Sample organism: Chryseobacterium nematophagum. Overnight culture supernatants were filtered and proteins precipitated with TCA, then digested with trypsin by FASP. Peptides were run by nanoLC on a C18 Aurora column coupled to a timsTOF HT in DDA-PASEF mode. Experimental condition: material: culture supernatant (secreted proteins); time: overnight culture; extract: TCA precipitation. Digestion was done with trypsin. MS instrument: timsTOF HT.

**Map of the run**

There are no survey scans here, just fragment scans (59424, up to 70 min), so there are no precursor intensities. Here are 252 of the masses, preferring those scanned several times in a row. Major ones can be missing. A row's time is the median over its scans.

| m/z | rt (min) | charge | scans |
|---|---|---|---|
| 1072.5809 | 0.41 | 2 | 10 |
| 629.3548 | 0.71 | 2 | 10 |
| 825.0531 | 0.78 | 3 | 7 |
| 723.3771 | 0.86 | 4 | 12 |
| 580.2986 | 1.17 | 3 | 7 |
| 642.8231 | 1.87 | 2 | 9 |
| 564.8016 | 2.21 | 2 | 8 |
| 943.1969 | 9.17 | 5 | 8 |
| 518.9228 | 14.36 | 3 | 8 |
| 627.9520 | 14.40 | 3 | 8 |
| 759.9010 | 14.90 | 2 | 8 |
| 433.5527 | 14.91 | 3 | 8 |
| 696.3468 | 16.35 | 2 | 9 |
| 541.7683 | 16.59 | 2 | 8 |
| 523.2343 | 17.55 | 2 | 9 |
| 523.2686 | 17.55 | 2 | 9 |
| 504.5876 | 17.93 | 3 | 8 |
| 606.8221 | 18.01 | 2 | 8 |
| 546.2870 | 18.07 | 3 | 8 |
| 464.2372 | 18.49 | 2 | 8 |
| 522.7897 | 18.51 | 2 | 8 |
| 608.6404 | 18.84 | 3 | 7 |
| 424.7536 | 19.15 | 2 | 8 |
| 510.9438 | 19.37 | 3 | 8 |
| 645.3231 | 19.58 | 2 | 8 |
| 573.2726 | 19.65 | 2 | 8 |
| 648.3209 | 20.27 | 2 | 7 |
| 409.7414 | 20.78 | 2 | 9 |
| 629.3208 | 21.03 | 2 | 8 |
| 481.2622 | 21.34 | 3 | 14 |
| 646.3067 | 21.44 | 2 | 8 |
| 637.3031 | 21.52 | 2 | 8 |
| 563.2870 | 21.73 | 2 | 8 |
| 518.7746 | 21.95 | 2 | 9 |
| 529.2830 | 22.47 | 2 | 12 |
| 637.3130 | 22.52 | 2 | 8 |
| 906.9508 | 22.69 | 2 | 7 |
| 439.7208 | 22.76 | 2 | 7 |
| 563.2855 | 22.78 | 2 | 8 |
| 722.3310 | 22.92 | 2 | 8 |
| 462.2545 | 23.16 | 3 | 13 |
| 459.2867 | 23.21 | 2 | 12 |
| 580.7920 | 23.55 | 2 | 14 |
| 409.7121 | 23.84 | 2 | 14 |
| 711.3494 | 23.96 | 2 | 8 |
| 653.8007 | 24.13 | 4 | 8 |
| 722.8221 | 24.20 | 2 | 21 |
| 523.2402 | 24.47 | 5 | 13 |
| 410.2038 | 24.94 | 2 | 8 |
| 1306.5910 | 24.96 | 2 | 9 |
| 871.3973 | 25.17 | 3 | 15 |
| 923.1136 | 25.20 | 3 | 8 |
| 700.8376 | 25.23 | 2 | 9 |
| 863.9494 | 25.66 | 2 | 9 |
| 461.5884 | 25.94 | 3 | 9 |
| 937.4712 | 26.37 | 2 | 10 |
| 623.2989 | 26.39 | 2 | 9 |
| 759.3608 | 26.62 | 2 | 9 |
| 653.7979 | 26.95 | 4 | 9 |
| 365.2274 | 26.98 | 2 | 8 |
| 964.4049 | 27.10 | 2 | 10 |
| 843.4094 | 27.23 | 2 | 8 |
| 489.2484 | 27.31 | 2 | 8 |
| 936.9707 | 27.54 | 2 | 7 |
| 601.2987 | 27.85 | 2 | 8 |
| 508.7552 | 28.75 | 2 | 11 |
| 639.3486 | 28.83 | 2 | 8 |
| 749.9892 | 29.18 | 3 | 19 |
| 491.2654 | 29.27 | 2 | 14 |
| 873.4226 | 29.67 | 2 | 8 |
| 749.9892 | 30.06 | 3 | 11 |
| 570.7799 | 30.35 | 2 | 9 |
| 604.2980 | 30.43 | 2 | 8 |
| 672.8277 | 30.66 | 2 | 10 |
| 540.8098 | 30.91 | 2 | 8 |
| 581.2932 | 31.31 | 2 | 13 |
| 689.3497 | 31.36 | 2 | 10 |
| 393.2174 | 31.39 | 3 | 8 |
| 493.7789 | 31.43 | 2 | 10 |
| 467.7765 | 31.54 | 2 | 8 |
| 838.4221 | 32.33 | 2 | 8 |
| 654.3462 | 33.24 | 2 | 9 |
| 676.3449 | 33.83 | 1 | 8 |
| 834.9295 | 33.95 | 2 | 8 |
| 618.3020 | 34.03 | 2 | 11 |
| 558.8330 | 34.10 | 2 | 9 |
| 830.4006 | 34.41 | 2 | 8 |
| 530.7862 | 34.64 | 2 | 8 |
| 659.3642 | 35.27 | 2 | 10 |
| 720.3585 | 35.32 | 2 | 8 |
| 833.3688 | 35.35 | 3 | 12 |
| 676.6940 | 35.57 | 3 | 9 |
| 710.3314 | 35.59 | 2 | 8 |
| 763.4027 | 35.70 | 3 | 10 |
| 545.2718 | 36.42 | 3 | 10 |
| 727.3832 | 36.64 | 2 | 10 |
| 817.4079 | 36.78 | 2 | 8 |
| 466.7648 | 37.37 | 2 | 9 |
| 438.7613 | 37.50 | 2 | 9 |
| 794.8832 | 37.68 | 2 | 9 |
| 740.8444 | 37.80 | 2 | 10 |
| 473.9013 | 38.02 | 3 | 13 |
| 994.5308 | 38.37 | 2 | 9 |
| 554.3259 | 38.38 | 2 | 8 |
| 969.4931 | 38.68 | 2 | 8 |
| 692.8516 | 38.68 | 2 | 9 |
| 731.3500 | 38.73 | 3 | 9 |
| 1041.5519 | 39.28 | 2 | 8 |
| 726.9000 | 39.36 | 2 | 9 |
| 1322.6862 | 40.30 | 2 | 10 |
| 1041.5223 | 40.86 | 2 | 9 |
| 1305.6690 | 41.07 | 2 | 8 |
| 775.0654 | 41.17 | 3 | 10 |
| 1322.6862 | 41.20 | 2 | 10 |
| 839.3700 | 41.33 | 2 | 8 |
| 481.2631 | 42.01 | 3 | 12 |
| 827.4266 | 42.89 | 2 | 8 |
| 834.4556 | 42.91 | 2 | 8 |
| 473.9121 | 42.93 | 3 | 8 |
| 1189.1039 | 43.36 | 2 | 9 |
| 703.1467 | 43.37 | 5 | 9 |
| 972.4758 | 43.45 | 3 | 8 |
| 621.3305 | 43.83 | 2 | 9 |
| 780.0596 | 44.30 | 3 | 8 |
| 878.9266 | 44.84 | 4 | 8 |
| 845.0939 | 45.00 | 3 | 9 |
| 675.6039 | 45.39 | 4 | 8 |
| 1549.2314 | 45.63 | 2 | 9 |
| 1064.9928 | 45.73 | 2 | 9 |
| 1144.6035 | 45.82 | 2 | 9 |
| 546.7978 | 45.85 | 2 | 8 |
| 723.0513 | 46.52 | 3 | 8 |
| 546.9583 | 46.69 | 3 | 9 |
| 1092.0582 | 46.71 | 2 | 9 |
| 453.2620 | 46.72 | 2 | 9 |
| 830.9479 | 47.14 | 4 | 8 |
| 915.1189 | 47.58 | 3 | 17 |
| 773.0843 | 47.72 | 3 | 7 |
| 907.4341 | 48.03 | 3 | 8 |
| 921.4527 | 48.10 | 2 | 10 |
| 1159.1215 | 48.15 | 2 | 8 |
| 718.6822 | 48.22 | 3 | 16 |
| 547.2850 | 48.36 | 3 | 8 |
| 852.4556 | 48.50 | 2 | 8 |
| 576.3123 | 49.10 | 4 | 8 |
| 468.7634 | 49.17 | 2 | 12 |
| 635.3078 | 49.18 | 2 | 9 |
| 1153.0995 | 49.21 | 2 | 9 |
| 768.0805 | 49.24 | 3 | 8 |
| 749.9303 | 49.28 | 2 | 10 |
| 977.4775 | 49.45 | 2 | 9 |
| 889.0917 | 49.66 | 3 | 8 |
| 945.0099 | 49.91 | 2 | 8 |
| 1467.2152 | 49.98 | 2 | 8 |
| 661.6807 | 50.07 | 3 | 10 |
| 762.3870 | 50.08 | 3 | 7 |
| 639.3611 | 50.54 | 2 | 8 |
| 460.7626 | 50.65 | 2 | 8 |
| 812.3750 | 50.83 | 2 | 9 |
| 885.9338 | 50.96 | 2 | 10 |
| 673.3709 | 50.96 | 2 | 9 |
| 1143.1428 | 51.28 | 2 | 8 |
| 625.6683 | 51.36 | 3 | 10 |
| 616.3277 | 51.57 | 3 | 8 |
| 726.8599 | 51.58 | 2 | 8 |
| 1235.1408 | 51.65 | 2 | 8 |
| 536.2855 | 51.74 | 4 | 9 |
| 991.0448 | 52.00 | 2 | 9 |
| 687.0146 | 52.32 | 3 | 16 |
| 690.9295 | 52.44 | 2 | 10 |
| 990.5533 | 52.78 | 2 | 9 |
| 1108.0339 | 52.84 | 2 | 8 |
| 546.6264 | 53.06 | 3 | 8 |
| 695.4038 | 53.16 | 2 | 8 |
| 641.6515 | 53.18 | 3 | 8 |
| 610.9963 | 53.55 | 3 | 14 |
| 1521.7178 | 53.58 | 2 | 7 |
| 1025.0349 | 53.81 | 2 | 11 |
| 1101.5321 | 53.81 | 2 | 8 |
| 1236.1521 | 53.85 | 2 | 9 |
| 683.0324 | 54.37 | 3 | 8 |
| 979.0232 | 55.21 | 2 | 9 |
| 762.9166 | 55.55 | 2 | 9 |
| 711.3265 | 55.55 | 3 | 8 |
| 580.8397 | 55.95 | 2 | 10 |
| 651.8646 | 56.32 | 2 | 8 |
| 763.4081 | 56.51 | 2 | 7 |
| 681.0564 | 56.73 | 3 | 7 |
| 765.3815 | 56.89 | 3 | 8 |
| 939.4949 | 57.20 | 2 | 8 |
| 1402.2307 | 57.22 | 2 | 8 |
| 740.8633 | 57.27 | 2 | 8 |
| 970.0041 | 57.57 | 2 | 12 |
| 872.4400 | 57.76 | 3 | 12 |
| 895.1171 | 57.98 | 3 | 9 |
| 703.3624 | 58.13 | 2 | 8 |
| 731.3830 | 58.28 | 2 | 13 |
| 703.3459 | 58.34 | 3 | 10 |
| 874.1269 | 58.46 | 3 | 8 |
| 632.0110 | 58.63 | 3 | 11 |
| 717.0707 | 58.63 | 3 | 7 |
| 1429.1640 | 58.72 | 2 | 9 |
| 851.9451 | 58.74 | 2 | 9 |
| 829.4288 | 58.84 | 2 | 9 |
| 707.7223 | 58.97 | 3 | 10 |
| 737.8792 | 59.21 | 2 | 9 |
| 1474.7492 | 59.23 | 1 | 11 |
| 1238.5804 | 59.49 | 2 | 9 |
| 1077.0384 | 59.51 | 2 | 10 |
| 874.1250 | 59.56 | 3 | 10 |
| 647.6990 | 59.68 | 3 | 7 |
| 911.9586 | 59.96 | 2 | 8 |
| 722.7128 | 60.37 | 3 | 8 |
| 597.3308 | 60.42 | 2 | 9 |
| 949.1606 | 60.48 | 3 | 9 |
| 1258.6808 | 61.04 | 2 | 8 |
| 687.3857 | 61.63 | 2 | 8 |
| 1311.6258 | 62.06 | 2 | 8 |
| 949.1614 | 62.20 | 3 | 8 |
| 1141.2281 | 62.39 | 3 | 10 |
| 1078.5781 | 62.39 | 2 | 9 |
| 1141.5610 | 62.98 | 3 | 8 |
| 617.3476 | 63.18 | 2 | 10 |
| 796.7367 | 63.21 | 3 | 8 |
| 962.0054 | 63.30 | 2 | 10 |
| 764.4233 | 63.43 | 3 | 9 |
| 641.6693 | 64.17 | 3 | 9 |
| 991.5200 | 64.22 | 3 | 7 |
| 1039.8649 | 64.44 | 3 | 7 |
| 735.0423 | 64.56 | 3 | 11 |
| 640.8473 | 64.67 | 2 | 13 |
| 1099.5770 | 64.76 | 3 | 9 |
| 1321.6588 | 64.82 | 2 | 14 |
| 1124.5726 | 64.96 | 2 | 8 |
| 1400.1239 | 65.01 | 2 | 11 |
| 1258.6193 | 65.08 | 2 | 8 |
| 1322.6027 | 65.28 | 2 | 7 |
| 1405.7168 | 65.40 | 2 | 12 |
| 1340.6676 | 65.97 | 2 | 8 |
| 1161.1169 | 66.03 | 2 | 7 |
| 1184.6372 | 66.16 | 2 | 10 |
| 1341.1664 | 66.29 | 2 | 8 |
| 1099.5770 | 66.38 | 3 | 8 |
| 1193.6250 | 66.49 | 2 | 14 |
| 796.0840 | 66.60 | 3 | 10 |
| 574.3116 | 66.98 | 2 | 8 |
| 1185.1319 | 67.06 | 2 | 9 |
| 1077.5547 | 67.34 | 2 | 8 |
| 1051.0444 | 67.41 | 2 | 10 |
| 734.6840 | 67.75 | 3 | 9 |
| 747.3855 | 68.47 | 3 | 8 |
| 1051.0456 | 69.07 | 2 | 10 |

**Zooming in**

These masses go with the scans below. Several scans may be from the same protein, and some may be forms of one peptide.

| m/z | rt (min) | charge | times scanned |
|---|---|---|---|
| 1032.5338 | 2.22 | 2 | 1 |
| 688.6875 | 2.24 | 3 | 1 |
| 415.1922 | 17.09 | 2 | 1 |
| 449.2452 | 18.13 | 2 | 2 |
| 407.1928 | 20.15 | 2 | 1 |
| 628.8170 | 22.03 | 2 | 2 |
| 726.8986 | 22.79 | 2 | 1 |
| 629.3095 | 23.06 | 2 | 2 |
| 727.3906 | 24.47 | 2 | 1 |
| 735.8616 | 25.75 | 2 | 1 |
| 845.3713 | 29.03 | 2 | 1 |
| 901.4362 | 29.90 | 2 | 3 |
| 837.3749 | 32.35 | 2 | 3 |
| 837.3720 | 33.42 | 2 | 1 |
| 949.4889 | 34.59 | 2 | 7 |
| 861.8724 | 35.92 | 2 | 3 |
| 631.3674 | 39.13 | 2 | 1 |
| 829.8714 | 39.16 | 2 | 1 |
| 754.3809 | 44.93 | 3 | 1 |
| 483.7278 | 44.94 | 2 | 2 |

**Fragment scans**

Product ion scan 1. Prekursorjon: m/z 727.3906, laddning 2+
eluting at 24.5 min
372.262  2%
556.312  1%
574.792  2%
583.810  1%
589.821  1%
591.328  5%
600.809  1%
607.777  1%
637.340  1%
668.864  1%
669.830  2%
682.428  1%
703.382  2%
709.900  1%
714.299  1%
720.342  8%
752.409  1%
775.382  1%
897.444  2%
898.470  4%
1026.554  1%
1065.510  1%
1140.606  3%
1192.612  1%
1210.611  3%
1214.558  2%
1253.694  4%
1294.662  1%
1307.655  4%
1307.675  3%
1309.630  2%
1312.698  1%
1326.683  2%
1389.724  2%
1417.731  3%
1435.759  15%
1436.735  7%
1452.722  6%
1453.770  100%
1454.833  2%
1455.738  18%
Candidate: EALNKFN(+0.98)TYKPK
Estimated confidence: 0.80
Alternatives: none in contention
Identified fragments:
parent: 1453.770
y7: 898.470
y10: 1253.694
b11: 1307.655
b10: 1210.611
y9: 1140.606
y3: 372.262
b6: 703.382
b5: 556.312
b10-H2O: 1192.612
y8: 1026.554

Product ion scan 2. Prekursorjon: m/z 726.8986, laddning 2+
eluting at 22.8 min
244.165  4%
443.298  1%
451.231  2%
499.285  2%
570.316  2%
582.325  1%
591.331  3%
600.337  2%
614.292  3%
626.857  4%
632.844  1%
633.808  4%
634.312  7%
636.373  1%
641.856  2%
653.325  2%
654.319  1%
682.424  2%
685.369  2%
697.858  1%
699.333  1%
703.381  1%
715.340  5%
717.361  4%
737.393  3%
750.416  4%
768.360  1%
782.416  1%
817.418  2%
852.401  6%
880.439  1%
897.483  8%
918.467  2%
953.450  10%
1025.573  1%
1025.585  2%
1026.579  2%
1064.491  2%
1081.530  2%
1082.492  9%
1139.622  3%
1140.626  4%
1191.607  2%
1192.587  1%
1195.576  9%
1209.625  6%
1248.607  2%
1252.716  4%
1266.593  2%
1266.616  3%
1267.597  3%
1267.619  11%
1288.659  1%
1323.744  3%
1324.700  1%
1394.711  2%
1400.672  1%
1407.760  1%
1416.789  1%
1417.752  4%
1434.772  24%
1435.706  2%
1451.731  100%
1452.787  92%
Candidate: EALNKFNTYKPK
Estimated confidence: 0.90
Alternatives: none in contention
Identified fragments:
parent: 1452.787
y7: 897.483
b10: 1209.625
y9 13C: 1140.626
y2: 244.165
y6: 750.416
y10: 1252.716
y10^2: 626.857
y11: 1323.744
y9: 1139.622
b9: 1081.530
b10-H2O: 1191.607
b8: 918.467
b6-H2O: 685.369
y9^2: 570.316
b7: 817.418
y8: 1025.573
b6: 703.381
y5: 636.373
b11-H2O: 1288.659
b10-NH3: 1192.587

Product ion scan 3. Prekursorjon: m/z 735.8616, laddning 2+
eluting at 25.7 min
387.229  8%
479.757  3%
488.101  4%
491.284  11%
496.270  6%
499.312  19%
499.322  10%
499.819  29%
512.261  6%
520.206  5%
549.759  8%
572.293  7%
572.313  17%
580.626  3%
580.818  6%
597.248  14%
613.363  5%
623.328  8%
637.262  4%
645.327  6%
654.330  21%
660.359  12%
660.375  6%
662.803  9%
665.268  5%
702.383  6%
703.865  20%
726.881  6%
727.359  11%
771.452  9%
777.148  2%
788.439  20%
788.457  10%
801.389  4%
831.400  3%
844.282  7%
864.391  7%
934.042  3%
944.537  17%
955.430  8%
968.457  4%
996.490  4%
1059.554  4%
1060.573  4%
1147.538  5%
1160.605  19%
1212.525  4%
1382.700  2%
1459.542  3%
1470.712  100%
Candidate: YM(+15.99)TDGVKAAEELK
Estimated confidence: 0.99
Alternatives: none in contention
Identified fragments:
parent: 1470.712
y12^2: 654.330
parent-CH4SO^2: 703.865
y11: 1160.605
y9: 944.537
y6: 660.359
parent-NH3^2: 727.359
y7: 788.457
b12^2: 662.803
b8-H2O: 864.391
y5-NH3: 572.293
y11^2: 580.818
y12-H2O^2: 645.327
b5-CH4SO: 520.206
b6-H2O: 665.268
y10: 1059.554

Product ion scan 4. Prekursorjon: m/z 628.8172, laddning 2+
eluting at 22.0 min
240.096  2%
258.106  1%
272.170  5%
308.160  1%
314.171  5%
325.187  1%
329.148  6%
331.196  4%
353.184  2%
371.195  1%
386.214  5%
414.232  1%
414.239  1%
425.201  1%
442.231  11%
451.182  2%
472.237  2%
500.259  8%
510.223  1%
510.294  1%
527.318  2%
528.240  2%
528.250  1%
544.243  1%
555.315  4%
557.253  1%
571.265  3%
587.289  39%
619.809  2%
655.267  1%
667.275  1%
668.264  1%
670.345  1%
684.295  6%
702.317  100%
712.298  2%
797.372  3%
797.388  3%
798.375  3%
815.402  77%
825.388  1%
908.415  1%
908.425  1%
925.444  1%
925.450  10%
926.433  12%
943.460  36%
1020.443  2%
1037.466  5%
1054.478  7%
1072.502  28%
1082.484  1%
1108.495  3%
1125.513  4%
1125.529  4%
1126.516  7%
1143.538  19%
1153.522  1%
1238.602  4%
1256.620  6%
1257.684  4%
Candidate: IAEQLDSNNPR
Estimated confidence: 0.99
Alternatives: none in contention
Identified fragments:
y6: 702.317
y7: 815.402
y5: 587.289
y8: 943.460
y9: 1072.502
y10: 1143.538
y8-NH3: 926.433
b4: 442.231
y8-H2O: 925.450
y4: 500.259
y10-NH3: 1126.516
parent: 1256.620
int(AEQ): 329.148
y2: 272.170
b3: 314.171
y3: 386.214
b5: 555.315
y10-H2O: 1125.529
y7-H2O: 797.388
y7-NH3: 798.375
y9-NH3^2: 528.240
int(EQL-H2O): 353.184
parent-H2O^2: 619.809
a5: 527.318
y8^2: 472.237
b6: 670.345
b4-NH3: 425.201
int(EQL): 371.195
a4: 414.232

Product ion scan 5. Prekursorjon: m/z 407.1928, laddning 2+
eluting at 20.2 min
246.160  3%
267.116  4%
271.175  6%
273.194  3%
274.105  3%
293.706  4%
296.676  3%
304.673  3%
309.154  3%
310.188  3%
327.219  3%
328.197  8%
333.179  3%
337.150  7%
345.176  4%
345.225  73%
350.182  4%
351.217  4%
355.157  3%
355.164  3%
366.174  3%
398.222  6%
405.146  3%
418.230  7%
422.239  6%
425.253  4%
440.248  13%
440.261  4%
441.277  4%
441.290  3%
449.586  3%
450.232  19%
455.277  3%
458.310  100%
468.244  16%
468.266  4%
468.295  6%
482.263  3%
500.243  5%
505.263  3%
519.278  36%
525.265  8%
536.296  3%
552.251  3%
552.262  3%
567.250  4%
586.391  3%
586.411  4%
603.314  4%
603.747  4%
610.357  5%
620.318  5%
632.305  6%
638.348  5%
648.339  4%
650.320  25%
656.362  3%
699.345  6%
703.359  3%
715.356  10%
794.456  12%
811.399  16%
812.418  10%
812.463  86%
Candidate: YMTDGVK
Estimated confidence: 0.90
Alternatives: none in contention
Identified fragments:
y5: 519.278
y6: 650.320
y4: 418.230
y6-H2O: 632.305
a2: 267.116

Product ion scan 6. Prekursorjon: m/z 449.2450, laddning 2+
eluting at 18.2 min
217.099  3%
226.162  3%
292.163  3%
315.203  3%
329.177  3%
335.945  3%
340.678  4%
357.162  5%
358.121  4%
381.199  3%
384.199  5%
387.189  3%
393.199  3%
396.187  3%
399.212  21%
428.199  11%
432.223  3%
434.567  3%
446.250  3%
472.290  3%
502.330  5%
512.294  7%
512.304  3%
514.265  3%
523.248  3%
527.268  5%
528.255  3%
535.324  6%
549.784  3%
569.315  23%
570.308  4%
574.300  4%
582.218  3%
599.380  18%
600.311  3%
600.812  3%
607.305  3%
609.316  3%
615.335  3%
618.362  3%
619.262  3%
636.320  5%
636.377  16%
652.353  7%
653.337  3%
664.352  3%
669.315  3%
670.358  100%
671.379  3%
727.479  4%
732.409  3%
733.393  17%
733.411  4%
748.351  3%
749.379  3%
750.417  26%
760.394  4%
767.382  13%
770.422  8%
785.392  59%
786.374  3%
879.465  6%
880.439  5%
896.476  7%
Candidate: FNTYKPK
Estimated confidence: 0.90
Alternatives: none in contention
Identified fragments:
y6: 750.417
y6-NH3: 733.393
y5: 636.377
y4: 535.324
b5-H2O: 636.320
y5-H2O: 618.362
y6-H2O: 732.409

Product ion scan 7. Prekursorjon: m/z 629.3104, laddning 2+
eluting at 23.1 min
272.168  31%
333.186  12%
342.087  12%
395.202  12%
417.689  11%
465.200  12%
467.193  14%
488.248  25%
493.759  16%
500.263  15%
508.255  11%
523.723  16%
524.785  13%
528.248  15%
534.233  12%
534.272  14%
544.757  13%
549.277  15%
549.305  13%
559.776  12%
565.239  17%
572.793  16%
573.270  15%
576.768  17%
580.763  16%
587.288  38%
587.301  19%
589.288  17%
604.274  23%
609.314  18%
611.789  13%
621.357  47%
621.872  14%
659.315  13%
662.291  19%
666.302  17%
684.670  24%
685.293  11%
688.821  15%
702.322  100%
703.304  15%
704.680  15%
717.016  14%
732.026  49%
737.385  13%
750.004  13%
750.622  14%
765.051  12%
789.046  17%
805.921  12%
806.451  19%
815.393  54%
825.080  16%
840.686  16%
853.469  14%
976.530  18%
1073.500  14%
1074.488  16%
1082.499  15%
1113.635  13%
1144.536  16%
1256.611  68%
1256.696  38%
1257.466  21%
Against scan 4, this peptide measures about 0.99 Da heavier. The peaks in common include that scan's y2, y4, y5, y6 and y7. Shifted by that mass: scan 4's y9 to 1073.500, y10 to 1144.536.
Candidate: IAEQ(+0.98)LDSNNPR
Estimated confidence: 0.98
Alternatives: none in contention
Identified fragments:
y6: 702.322
y7: 815.393
y5: 587.288
y2: 272.168
y10: 1144.536
y4: 500.263
y9-H2O^2: 528.248
y9: 1073.500
y6-NH3: 685.293

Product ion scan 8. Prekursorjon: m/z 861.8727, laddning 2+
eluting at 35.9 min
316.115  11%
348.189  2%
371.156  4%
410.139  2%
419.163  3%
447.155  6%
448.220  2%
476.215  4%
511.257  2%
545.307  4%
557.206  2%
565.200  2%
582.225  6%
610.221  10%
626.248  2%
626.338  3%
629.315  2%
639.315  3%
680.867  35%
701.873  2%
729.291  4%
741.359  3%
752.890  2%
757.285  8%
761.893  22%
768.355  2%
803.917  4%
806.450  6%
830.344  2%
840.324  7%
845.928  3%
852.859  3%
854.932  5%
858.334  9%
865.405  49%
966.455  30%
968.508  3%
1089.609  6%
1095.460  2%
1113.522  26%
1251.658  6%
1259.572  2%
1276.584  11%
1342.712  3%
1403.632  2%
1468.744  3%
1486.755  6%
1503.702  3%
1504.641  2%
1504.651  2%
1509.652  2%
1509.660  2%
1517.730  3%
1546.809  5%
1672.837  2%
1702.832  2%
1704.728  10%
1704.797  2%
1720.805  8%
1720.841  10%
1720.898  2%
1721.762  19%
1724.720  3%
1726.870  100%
Candidate: AEDMYFTPEQYGGSK
Estimated confidence: 0.99
Alternatives: none in contention
Identified fragments:
y8: 865.405
y9: 966.455
y10: 1113.522
b3: 316.115
y11: 1276.584
b5: 610.221
b7: 858.334
b6: 757.285
b7-H2O: 840.324
b4: 447.155
a5: 582.225
a6: 729.291
y6: 639.315
parent-H2O^2: 852.859
a4: 419.163
int(DMY): 410.139
y7: 768.355
y5: 511.257
y4: 348.189
a7: 830.344
y11-NH3: 1259.572
int(DMYF): 557.206
y13-H2O: 1504.641

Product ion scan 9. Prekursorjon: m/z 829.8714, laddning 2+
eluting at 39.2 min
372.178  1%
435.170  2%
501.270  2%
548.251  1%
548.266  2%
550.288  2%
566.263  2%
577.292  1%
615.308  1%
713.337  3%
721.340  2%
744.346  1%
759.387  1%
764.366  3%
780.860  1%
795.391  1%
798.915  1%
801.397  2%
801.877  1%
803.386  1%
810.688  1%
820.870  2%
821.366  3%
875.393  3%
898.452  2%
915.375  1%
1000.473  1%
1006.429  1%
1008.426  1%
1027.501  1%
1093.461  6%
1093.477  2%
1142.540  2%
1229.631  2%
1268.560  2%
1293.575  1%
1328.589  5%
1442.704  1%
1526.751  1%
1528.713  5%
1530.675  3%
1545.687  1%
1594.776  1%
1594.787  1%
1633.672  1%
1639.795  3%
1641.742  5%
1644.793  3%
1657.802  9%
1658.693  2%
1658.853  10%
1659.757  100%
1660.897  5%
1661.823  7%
Candidate: MAYSLSMMENPQQ(+0.98)K
Estimated confidence: 0.45
Alternatives: MAYSLSMMENPQ(+0.98)QK, probability 0.40
Same sequence; the site is what is uncertain.
Identified fragments, assuming the first:
y9: 1093.461
y7: 875.393
b4-H2O: 435.170
b5: 566.263
y4: 501.270
y11: 1293.575
b5-H2O: 548.251
y8: 1006.429
b8: 915.375
y6: 744.346
y5: 615.308

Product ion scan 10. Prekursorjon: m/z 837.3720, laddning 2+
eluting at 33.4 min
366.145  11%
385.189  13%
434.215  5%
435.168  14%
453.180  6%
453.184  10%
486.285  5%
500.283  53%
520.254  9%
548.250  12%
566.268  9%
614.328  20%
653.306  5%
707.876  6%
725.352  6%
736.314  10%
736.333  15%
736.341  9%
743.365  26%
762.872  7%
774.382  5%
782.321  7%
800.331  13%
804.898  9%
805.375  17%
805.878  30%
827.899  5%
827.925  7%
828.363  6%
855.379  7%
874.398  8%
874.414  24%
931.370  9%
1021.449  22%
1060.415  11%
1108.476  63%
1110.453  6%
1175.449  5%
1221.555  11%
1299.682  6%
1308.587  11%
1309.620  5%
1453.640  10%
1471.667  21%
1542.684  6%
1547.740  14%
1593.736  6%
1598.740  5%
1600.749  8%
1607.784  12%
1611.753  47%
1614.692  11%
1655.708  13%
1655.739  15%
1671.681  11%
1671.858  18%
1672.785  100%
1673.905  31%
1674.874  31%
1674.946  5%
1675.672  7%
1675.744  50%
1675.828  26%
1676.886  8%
Candidate: MAYSLSM(+15.99)MENPQQK
Estimated confidence: 0.99
Alternatives: none in contention
Identified fragments:
y9: 1108.476
y4: 500.283
parent-CH4SO^2 13C: 805.878
y6: 743.365
y7: 874.414
y8: 1021.449
y12: 1471.667
y5: 614.328
parent-CH4SO^2: 805.375
y12^2: 736.333
b4-H2O: 435.168
b7: 800.331
b5-H2O: 548.250
b9: 1060.415
y11: 1308.587
b3: 366.145
y10: 1221.555
y12-H2O: 1453.640
b5: 566.268
b8: 931.370
b7-H2O: 782.321
b4: 453.180
parent-H2O^2: 828.363
y13: 1542.684
y6-H2O: 725.352
b10-CH4SO: 1110.453
b6: 653.306

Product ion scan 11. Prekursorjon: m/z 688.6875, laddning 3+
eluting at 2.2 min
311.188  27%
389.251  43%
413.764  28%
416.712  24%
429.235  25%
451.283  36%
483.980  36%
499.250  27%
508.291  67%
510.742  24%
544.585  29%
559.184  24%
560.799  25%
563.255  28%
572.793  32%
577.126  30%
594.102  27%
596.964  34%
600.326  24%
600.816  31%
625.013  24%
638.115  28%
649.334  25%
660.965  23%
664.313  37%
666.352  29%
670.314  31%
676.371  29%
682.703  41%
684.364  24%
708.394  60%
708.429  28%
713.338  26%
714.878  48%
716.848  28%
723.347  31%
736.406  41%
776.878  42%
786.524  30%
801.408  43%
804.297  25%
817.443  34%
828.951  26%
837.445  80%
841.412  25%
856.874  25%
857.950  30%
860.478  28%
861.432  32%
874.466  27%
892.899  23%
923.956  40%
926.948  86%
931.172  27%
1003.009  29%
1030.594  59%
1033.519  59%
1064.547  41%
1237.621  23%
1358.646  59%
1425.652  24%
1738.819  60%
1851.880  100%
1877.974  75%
Candidate: IVLWAHENTYESIFVSR
Estimated confidence: 0.99
Alternatives: none in contention
Identified fragments:
y15: 1851.880
y7: 837.445
y4: 508.291
y6: 708.394
y14: 1738.819
y13^2: 776.878
b9: 1064.547
y11-NH3^2: 664.313
b11-NH3^2: 670.314
y5^2: 311.188
b12-H2O^2: 713.338
b12-H2O: 1425.652

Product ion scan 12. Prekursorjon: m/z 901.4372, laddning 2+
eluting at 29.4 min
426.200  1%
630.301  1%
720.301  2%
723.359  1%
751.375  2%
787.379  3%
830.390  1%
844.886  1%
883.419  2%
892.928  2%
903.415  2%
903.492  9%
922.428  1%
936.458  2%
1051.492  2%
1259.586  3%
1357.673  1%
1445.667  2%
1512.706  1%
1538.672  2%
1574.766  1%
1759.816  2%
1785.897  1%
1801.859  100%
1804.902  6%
Candidate: unidentified

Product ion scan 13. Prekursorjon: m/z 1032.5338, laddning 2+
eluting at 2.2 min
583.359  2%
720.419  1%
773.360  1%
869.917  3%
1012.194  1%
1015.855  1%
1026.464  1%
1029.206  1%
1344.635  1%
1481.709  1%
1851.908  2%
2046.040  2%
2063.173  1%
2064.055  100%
Candidate: IVLWAHENTYESIFVSR
Estimated confidence: 0.90
Alternatives: none in contention
Identified fragments:
parent: 2064.055
y14^2: 869.917
y15: 1851.908
b5: 583.359
y12: 1481.709
b6: 720.419
y11: 1344.635

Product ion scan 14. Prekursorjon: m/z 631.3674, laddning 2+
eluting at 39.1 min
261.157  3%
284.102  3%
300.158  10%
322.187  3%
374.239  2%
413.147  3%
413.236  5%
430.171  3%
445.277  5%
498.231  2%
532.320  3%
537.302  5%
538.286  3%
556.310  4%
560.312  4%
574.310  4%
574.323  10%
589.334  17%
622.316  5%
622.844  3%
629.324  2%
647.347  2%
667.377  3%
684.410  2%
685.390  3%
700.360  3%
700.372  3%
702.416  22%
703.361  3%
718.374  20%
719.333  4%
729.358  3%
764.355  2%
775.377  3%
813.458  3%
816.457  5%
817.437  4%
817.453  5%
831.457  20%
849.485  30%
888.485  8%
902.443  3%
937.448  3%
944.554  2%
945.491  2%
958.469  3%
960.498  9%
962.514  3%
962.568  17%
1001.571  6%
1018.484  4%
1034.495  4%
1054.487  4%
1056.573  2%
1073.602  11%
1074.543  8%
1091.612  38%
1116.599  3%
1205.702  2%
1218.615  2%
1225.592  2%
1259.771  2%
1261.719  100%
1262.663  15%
Candidate: GIELFKEALNK
Estimated confidence: 0.99
Alternatives: none in contention
Identified fragments:
parent: 1261.719
y9: 1091.612
y7: 849.485
y6: 702.416
y8: 962.568
y9-H2O: 1073.602
y5: 574.323
b3: 300.158
b8: 888.485
b9: 1001.571
b4: 413.236
b7: 817.453
y4: 445.277
y9-H2O^2: 537.302
y5-H2O: 556.310
b5: 560.312
parent-NH3^2: 622.844
y2: 261.157
y6-NH3: 685.390
y3: 374.239
y8-H2O: 944.554
y6-H2O: 684.410

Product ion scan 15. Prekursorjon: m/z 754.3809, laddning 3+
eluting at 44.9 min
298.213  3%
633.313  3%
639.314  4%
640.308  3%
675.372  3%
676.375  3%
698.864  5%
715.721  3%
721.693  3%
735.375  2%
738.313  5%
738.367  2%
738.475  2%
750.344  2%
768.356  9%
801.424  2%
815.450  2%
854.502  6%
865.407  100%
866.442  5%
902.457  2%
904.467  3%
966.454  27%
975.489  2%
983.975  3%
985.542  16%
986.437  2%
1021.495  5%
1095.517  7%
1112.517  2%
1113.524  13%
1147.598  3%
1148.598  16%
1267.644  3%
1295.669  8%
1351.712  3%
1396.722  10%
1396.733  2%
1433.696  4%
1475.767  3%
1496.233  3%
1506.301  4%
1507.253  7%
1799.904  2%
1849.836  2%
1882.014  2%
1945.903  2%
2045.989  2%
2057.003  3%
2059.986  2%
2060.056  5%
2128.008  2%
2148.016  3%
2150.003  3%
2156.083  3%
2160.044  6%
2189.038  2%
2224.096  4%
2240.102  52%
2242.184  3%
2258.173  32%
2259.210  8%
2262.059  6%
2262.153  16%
Compared with scan 8, the neutral mass is about 538.39 Da heavier. Recurring here: scan 8's y6, y7, y8, y9 and y10. Shifted by that mass: that scan's b3 to 854.502 (b8 here), b4 to 985.542 (b9 here), b5 to 1148.598 (b10 here), b6 to 1295.669 (b11 here), b7 to 1396.722 (b12 here).
Candidate: IALIKAEDMYFTPEQYGGSK
Estimated confidence: 0.90
Alternatives: none in contention
Identified fragments:
y8: 865.407
y9: 966.454
b10: 1148.598
b9: 985.542
y10: 1113.524
b12: 1396.722
y7: 768.356
b11: 1295.669
y10-H2O: 1095.517
b8: 854.502
b12^2: 698.864
y6: 639.314
b13-H2O: 1475.767
y19: 2148.016
b3: 298.213
y17-H2O: 1945.903
y18-NH3: 2059.986
y7-H2O: 750.344

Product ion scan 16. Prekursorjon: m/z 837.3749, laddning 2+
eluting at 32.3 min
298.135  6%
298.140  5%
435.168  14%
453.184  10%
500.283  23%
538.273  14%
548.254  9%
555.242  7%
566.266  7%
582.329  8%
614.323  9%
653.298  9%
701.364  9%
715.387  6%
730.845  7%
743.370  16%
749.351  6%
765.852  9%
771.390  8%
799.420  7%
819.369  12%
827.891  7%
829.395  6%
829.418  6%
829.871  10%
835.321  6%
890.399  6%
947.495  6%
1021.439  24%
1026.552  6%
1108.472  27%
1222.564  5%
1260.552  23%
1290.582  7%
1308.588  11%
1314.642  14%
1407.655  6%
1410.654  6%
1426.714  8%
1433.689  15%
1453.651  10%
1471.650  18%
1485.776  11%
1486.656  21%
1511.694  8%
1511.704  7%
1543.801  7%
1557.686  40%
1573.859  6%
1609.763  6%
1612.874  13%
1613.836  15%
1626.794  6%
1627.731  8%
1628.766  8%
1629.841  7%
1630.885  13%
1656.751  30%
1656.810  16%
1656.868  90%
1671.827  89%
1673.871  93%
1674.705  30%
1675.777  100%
Same precursor as scan 10. A modification may sit on another residue here, which would move the fragments between the two sites. Shared peaks include that scan's b6, y4, y5, y6, y8, y9, y11 and y12.
Candidate: MAYSLSMM(+15.99)ENPQQK
Estimated confidence: 0.95
Alternatives: none in contention
Identified fragments:
y9: 1108.472
y8: 1021.439
y4: 500.283
y12: 1471.650
y6: 743.370
b4-H2O: 435.168
y11: 1308.588
y12-H2O: 1453.651
b4: 453.184
y5: 614.323
b6: 653.298
b5-H2O: 548.254
y11-H2O: 1290.582
b5: 566.266
y7: 890.399
y12-CH4SO: 1407.655

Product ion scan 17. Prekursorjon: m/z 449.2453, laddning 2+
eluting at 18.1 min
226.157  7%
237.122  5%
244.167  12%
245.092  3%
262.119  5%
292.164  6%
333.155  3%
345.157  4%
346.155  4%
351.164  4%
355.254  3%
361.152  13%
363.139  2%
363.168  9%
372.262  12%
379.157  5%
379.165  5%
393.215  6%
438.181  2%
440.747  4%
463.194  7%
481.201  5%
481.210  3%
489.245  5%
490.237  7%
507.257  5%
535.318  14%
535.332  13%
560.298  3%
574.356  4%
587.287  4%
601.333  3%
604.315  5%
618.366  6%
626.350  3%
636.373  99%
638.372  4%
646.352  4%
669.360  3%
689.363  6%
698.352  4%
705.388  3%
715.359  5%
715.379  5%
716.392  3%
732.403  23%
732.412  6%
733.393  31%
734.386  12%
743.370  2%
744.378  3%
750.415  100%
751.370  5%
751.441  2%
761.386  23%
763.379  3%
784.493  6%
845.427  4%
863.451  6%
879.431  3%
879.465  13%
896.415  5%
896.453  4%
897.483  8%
Same precursor as scan 6 and at about the same time. Shared peaks include that scan's y4, y5 and y6.
Candidate: FNTYKPK
Estimated confidence: 0.99
Alternatives: none in contention
Identified fragments:
y6: 750.415
y5: 636.373
y6-NH3: 733.393
y6-H2O: 732.403
y4: 535.318
int(NTY-H2O): 361.152
y3: 372.262
y2: 244.167
b3: 363.168
parent: 897.483
y2-H2O: 226.157
y5-H2O: 618.366
int(TYK): 393.215
int(YK): 292.164
b6: 751.370
b2: 262.119
int(NTY): 379.165
int(NTYK): 507.257
b3-H2O: 345.157
b2-NH3: 245.092

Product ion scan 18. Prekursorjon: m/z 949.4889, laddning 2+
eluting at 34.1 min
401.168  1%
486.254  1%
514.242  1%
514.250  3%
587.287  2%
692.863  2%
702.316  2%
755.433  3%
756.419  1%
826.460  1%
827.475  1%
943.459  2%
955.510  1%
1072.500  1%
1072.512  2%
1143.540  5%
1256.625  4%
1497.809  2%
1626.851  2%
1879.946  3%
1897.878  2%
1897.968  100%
Compared with scan 4, the neutral mass is about 641.34 Da heavier. Recurring here: that scan's y5, y6, y8, y9 and y10. Shifted by that mass: scan 4's b3 to 955.510 (b9 here).
Candidate: AAEELKIAEQLDSNNPR
Estimated confidence: 0.99
Alternatives: none in contention
Identified fragments:
parent: 1897.968
y10: 1143.540
y11: 1256.625
b7: 755.433
b5: 514.250
y5: 587.287
y12^2: 692.863
y6: 702.316
y8: 943.459
y13: 1497.809
y14: 1626.851
y9: 1072.500
b9: 955.510
b8: 826.460
b4: 401.168
a5: 486.254

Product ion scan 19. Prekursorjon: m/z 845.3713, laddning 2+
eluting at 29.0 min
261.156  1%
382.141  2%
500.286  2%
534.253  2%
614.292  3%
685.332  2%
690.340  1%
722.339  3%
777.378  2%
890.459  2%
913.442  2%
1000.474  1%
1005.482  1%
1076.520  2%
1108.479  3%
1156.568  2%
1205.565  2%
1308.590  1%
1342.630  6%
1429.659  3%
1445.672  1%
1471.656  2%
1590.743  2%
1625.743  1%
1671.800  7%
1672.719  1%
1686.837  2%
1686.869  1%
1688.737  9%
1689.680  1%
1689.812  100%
Candidate: M(+15.99)AYSLSM(+15.99)MENPQQK
Estimated confidence: 0.45
Alternatives: M(+15.99)AYSLSMM(+15.99)ENPQQK, probability 0.45
Same sequence; the site is what is uncertain.
Identified fragments, assuming the first:
y9: 1108.479
y4: 500.286
y12: 1471.656
b3: 382.141
y11: 1308.590

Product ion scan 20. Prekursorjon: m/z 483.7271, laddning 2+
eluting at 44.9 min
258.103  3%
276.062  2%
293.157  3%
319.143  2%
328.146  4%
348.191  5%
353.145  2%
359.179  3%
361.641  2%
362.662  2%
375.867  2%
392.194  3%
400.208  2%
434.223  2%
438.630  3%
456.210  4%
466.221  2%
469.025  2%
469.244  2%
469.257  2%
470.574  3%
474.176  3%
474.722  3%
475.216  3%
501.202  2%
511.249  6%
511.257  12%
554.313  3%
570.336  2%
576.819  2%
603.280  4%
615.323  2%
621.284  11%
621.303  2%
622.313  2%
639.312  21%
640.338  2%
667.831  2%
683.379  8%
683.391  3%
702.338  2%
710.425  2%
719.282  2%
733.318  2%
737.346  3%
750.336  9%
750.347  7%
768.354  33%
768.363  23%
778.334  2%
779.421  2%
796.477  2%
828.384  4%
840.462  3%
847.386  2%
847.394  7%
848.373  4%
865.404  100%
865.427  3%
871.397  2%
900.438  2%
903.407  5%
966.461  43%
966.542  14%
Relative to scan 8, the neutral mass is about 756.29 Da lighter. Recurring here: that scan's y4, y5, y6, y7 and y8.
Candidate: TPEQYGGSK
Estimated confidence: 0.99
Alternatives: none in contention
Identified fragments:
y8: 865.404
parent: 966.461
y7: 768.354
y6: 639.312
y7-H2O: 750.347
y8-H2O: 847.394
y5: 511.249
y4: 348.191
y8-NH3: 848.373
b3: 328.146
b4: 456.210
parent-NH3^2: 475.216
parent-H2O^2: 474.722
b7: 733.318
y6-H2O: 621.303

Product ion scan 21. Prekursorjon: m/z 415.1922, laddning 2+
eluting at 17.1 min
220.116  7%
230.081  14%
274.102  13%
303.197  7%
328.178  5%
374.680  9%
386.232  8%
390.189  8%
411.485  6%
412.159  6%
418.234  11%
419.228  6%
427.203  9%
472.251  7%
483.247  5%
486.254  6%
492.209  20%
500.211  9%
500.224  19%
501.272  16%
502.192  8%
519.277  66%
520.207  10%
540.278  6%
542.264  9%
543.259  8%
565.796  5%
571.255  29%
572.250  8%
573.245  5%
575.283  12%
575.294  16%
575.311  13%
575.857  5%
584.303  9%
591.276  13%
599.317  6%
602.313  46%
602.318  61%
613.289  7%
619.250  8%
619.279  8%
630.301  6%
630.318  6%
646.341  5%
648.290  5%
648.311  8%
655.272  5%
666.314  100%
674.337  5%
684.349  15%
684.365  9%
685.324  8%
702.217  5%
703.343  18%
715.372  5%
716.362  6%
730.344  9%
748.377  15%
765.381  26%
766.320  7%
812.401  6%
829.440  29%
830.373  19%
Relative to scan 5, the neutral mass is about 16.00 Da heavier. Recurring here: that scan's y4 and y5. Moved by the same mass: scan 5's y6 to 666.314.
Candidate: YM(+15.99)TDGVK
Estimated confidence: 0.98
Alternatives: none in contention
Identified fragments:
y6: 666.314
y5: 519.277
y6-CH4SO: 602.313
y5-H2O: 501.272
int(TDG): 274.102
y4: 418.234
b5-CH4SO: 520.207
y6-H2O: 648.311
y3: 303.197
b3: 412.159

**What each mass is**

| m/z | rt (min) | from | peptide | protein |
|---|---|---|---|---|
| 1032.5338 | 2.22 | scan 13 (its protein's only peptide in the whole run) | IVLWAHENTYESIFVSR | histidine kinase (A0A3M7LDX6) (rests on one peptide) |
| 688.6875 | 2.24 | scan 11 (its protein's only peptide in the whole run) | IVLWAHENTYESIFVSR | histidine kinase (A0A3M7LDX6) (rests on one peptide) |
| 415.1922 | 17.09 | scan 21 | YM(+15.99)TDGVK | Tetratricopeptide repeat protein (A0A3M7LGY9) |
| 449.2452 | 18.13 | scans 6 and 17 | FNTYKPK | Tetratricopeptide repeat protein (A0A3M7LGY9) |
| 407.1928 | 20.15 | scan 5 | YMTDGVK | Tetratricopeptide repeat protein (A0A3M7LGY9) |
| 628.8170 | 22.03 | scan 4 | IAEQLDSNNPR | Tetratricopeptide repeat protein (A0A3M7LGY9) |
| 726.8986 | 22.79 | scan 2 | EALNKFNTYKPK | Tetratricopeptide repeat protein (A0A3M7LGY9) |
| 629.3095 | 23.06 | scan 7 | IAEQ(+0.98)LDSNNPR | Tetratricopeptide repeat protein (A0A3M7LGY9) |
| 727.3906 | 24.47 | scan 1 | EALNKFN(+0.98)TYKPK (uncertain) | Tetratricopeptide repeat protein (A0A3M7LGY9), if the peptide is right |
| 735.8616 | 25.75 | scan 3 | YM(+15.99)TDGVKAAEELK | Tetratricopeptide repeat protein (A0A3M7LGY9) |
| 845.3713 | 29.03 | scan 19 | M(+15.99)AYSLSM(+15.99)MENPQQK (site uncertain) | Tetratricopeptide repeat protein (A0A3M7LGY9) |
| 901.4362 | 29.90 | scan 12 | unknown | - |
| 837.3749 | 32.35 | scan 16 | MAYSLSMM(+15.99)ENPQQK | Tetratricopeptide repeat protein (A0A3M7LGY9) |
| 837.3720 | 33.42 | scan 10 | MAYSLSM(+15.99)MENPQQK | Tetratricopeptide repeat protein (A0A3M7LGY9) |
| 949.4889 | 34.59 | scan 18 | AAEELKIAEQLDSNNPR | Tetratricopeptide repeat protein (A0A3M7LGY9) |
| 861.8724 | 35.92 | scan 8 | AEDMYFTPEQYGGSK | Tetratricopeptide repeat protein (A0A3M7LGY9) |
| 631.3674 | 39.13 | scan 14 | GIELFKEALNK | Tetratricopeptide repeat protein (A0A3M7LGY9) |
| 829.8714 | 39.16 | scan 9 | MAYSLSMMENPQQ(+0.98)K (site uncertain) | Tetratricopeptide repeat protein (A0A3M7LGY9) |
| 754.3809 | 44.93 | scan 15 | IALIKAEDMYFTPEQYGGSK | Tetratricopeptide repeat protein (A0A3M7LGY9) |
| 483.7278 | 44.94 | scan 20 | TPEQYGGSK | Tetratricopeptide repeat protein (A0A3M7LGY9) |

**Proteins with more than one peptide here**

- Scans 2, 3, 4, 5, 6, 7, 8, 9, 10, 14, 15, 16, 17, 18, 19, 20 and 21: 11 peptides of Tetratricopeptide repeat protein (D1632_02205, A0A3M7LGY9). These scans cover residues 118-175 and 178-195 of its 216 residues. Scan 1 may belong here too.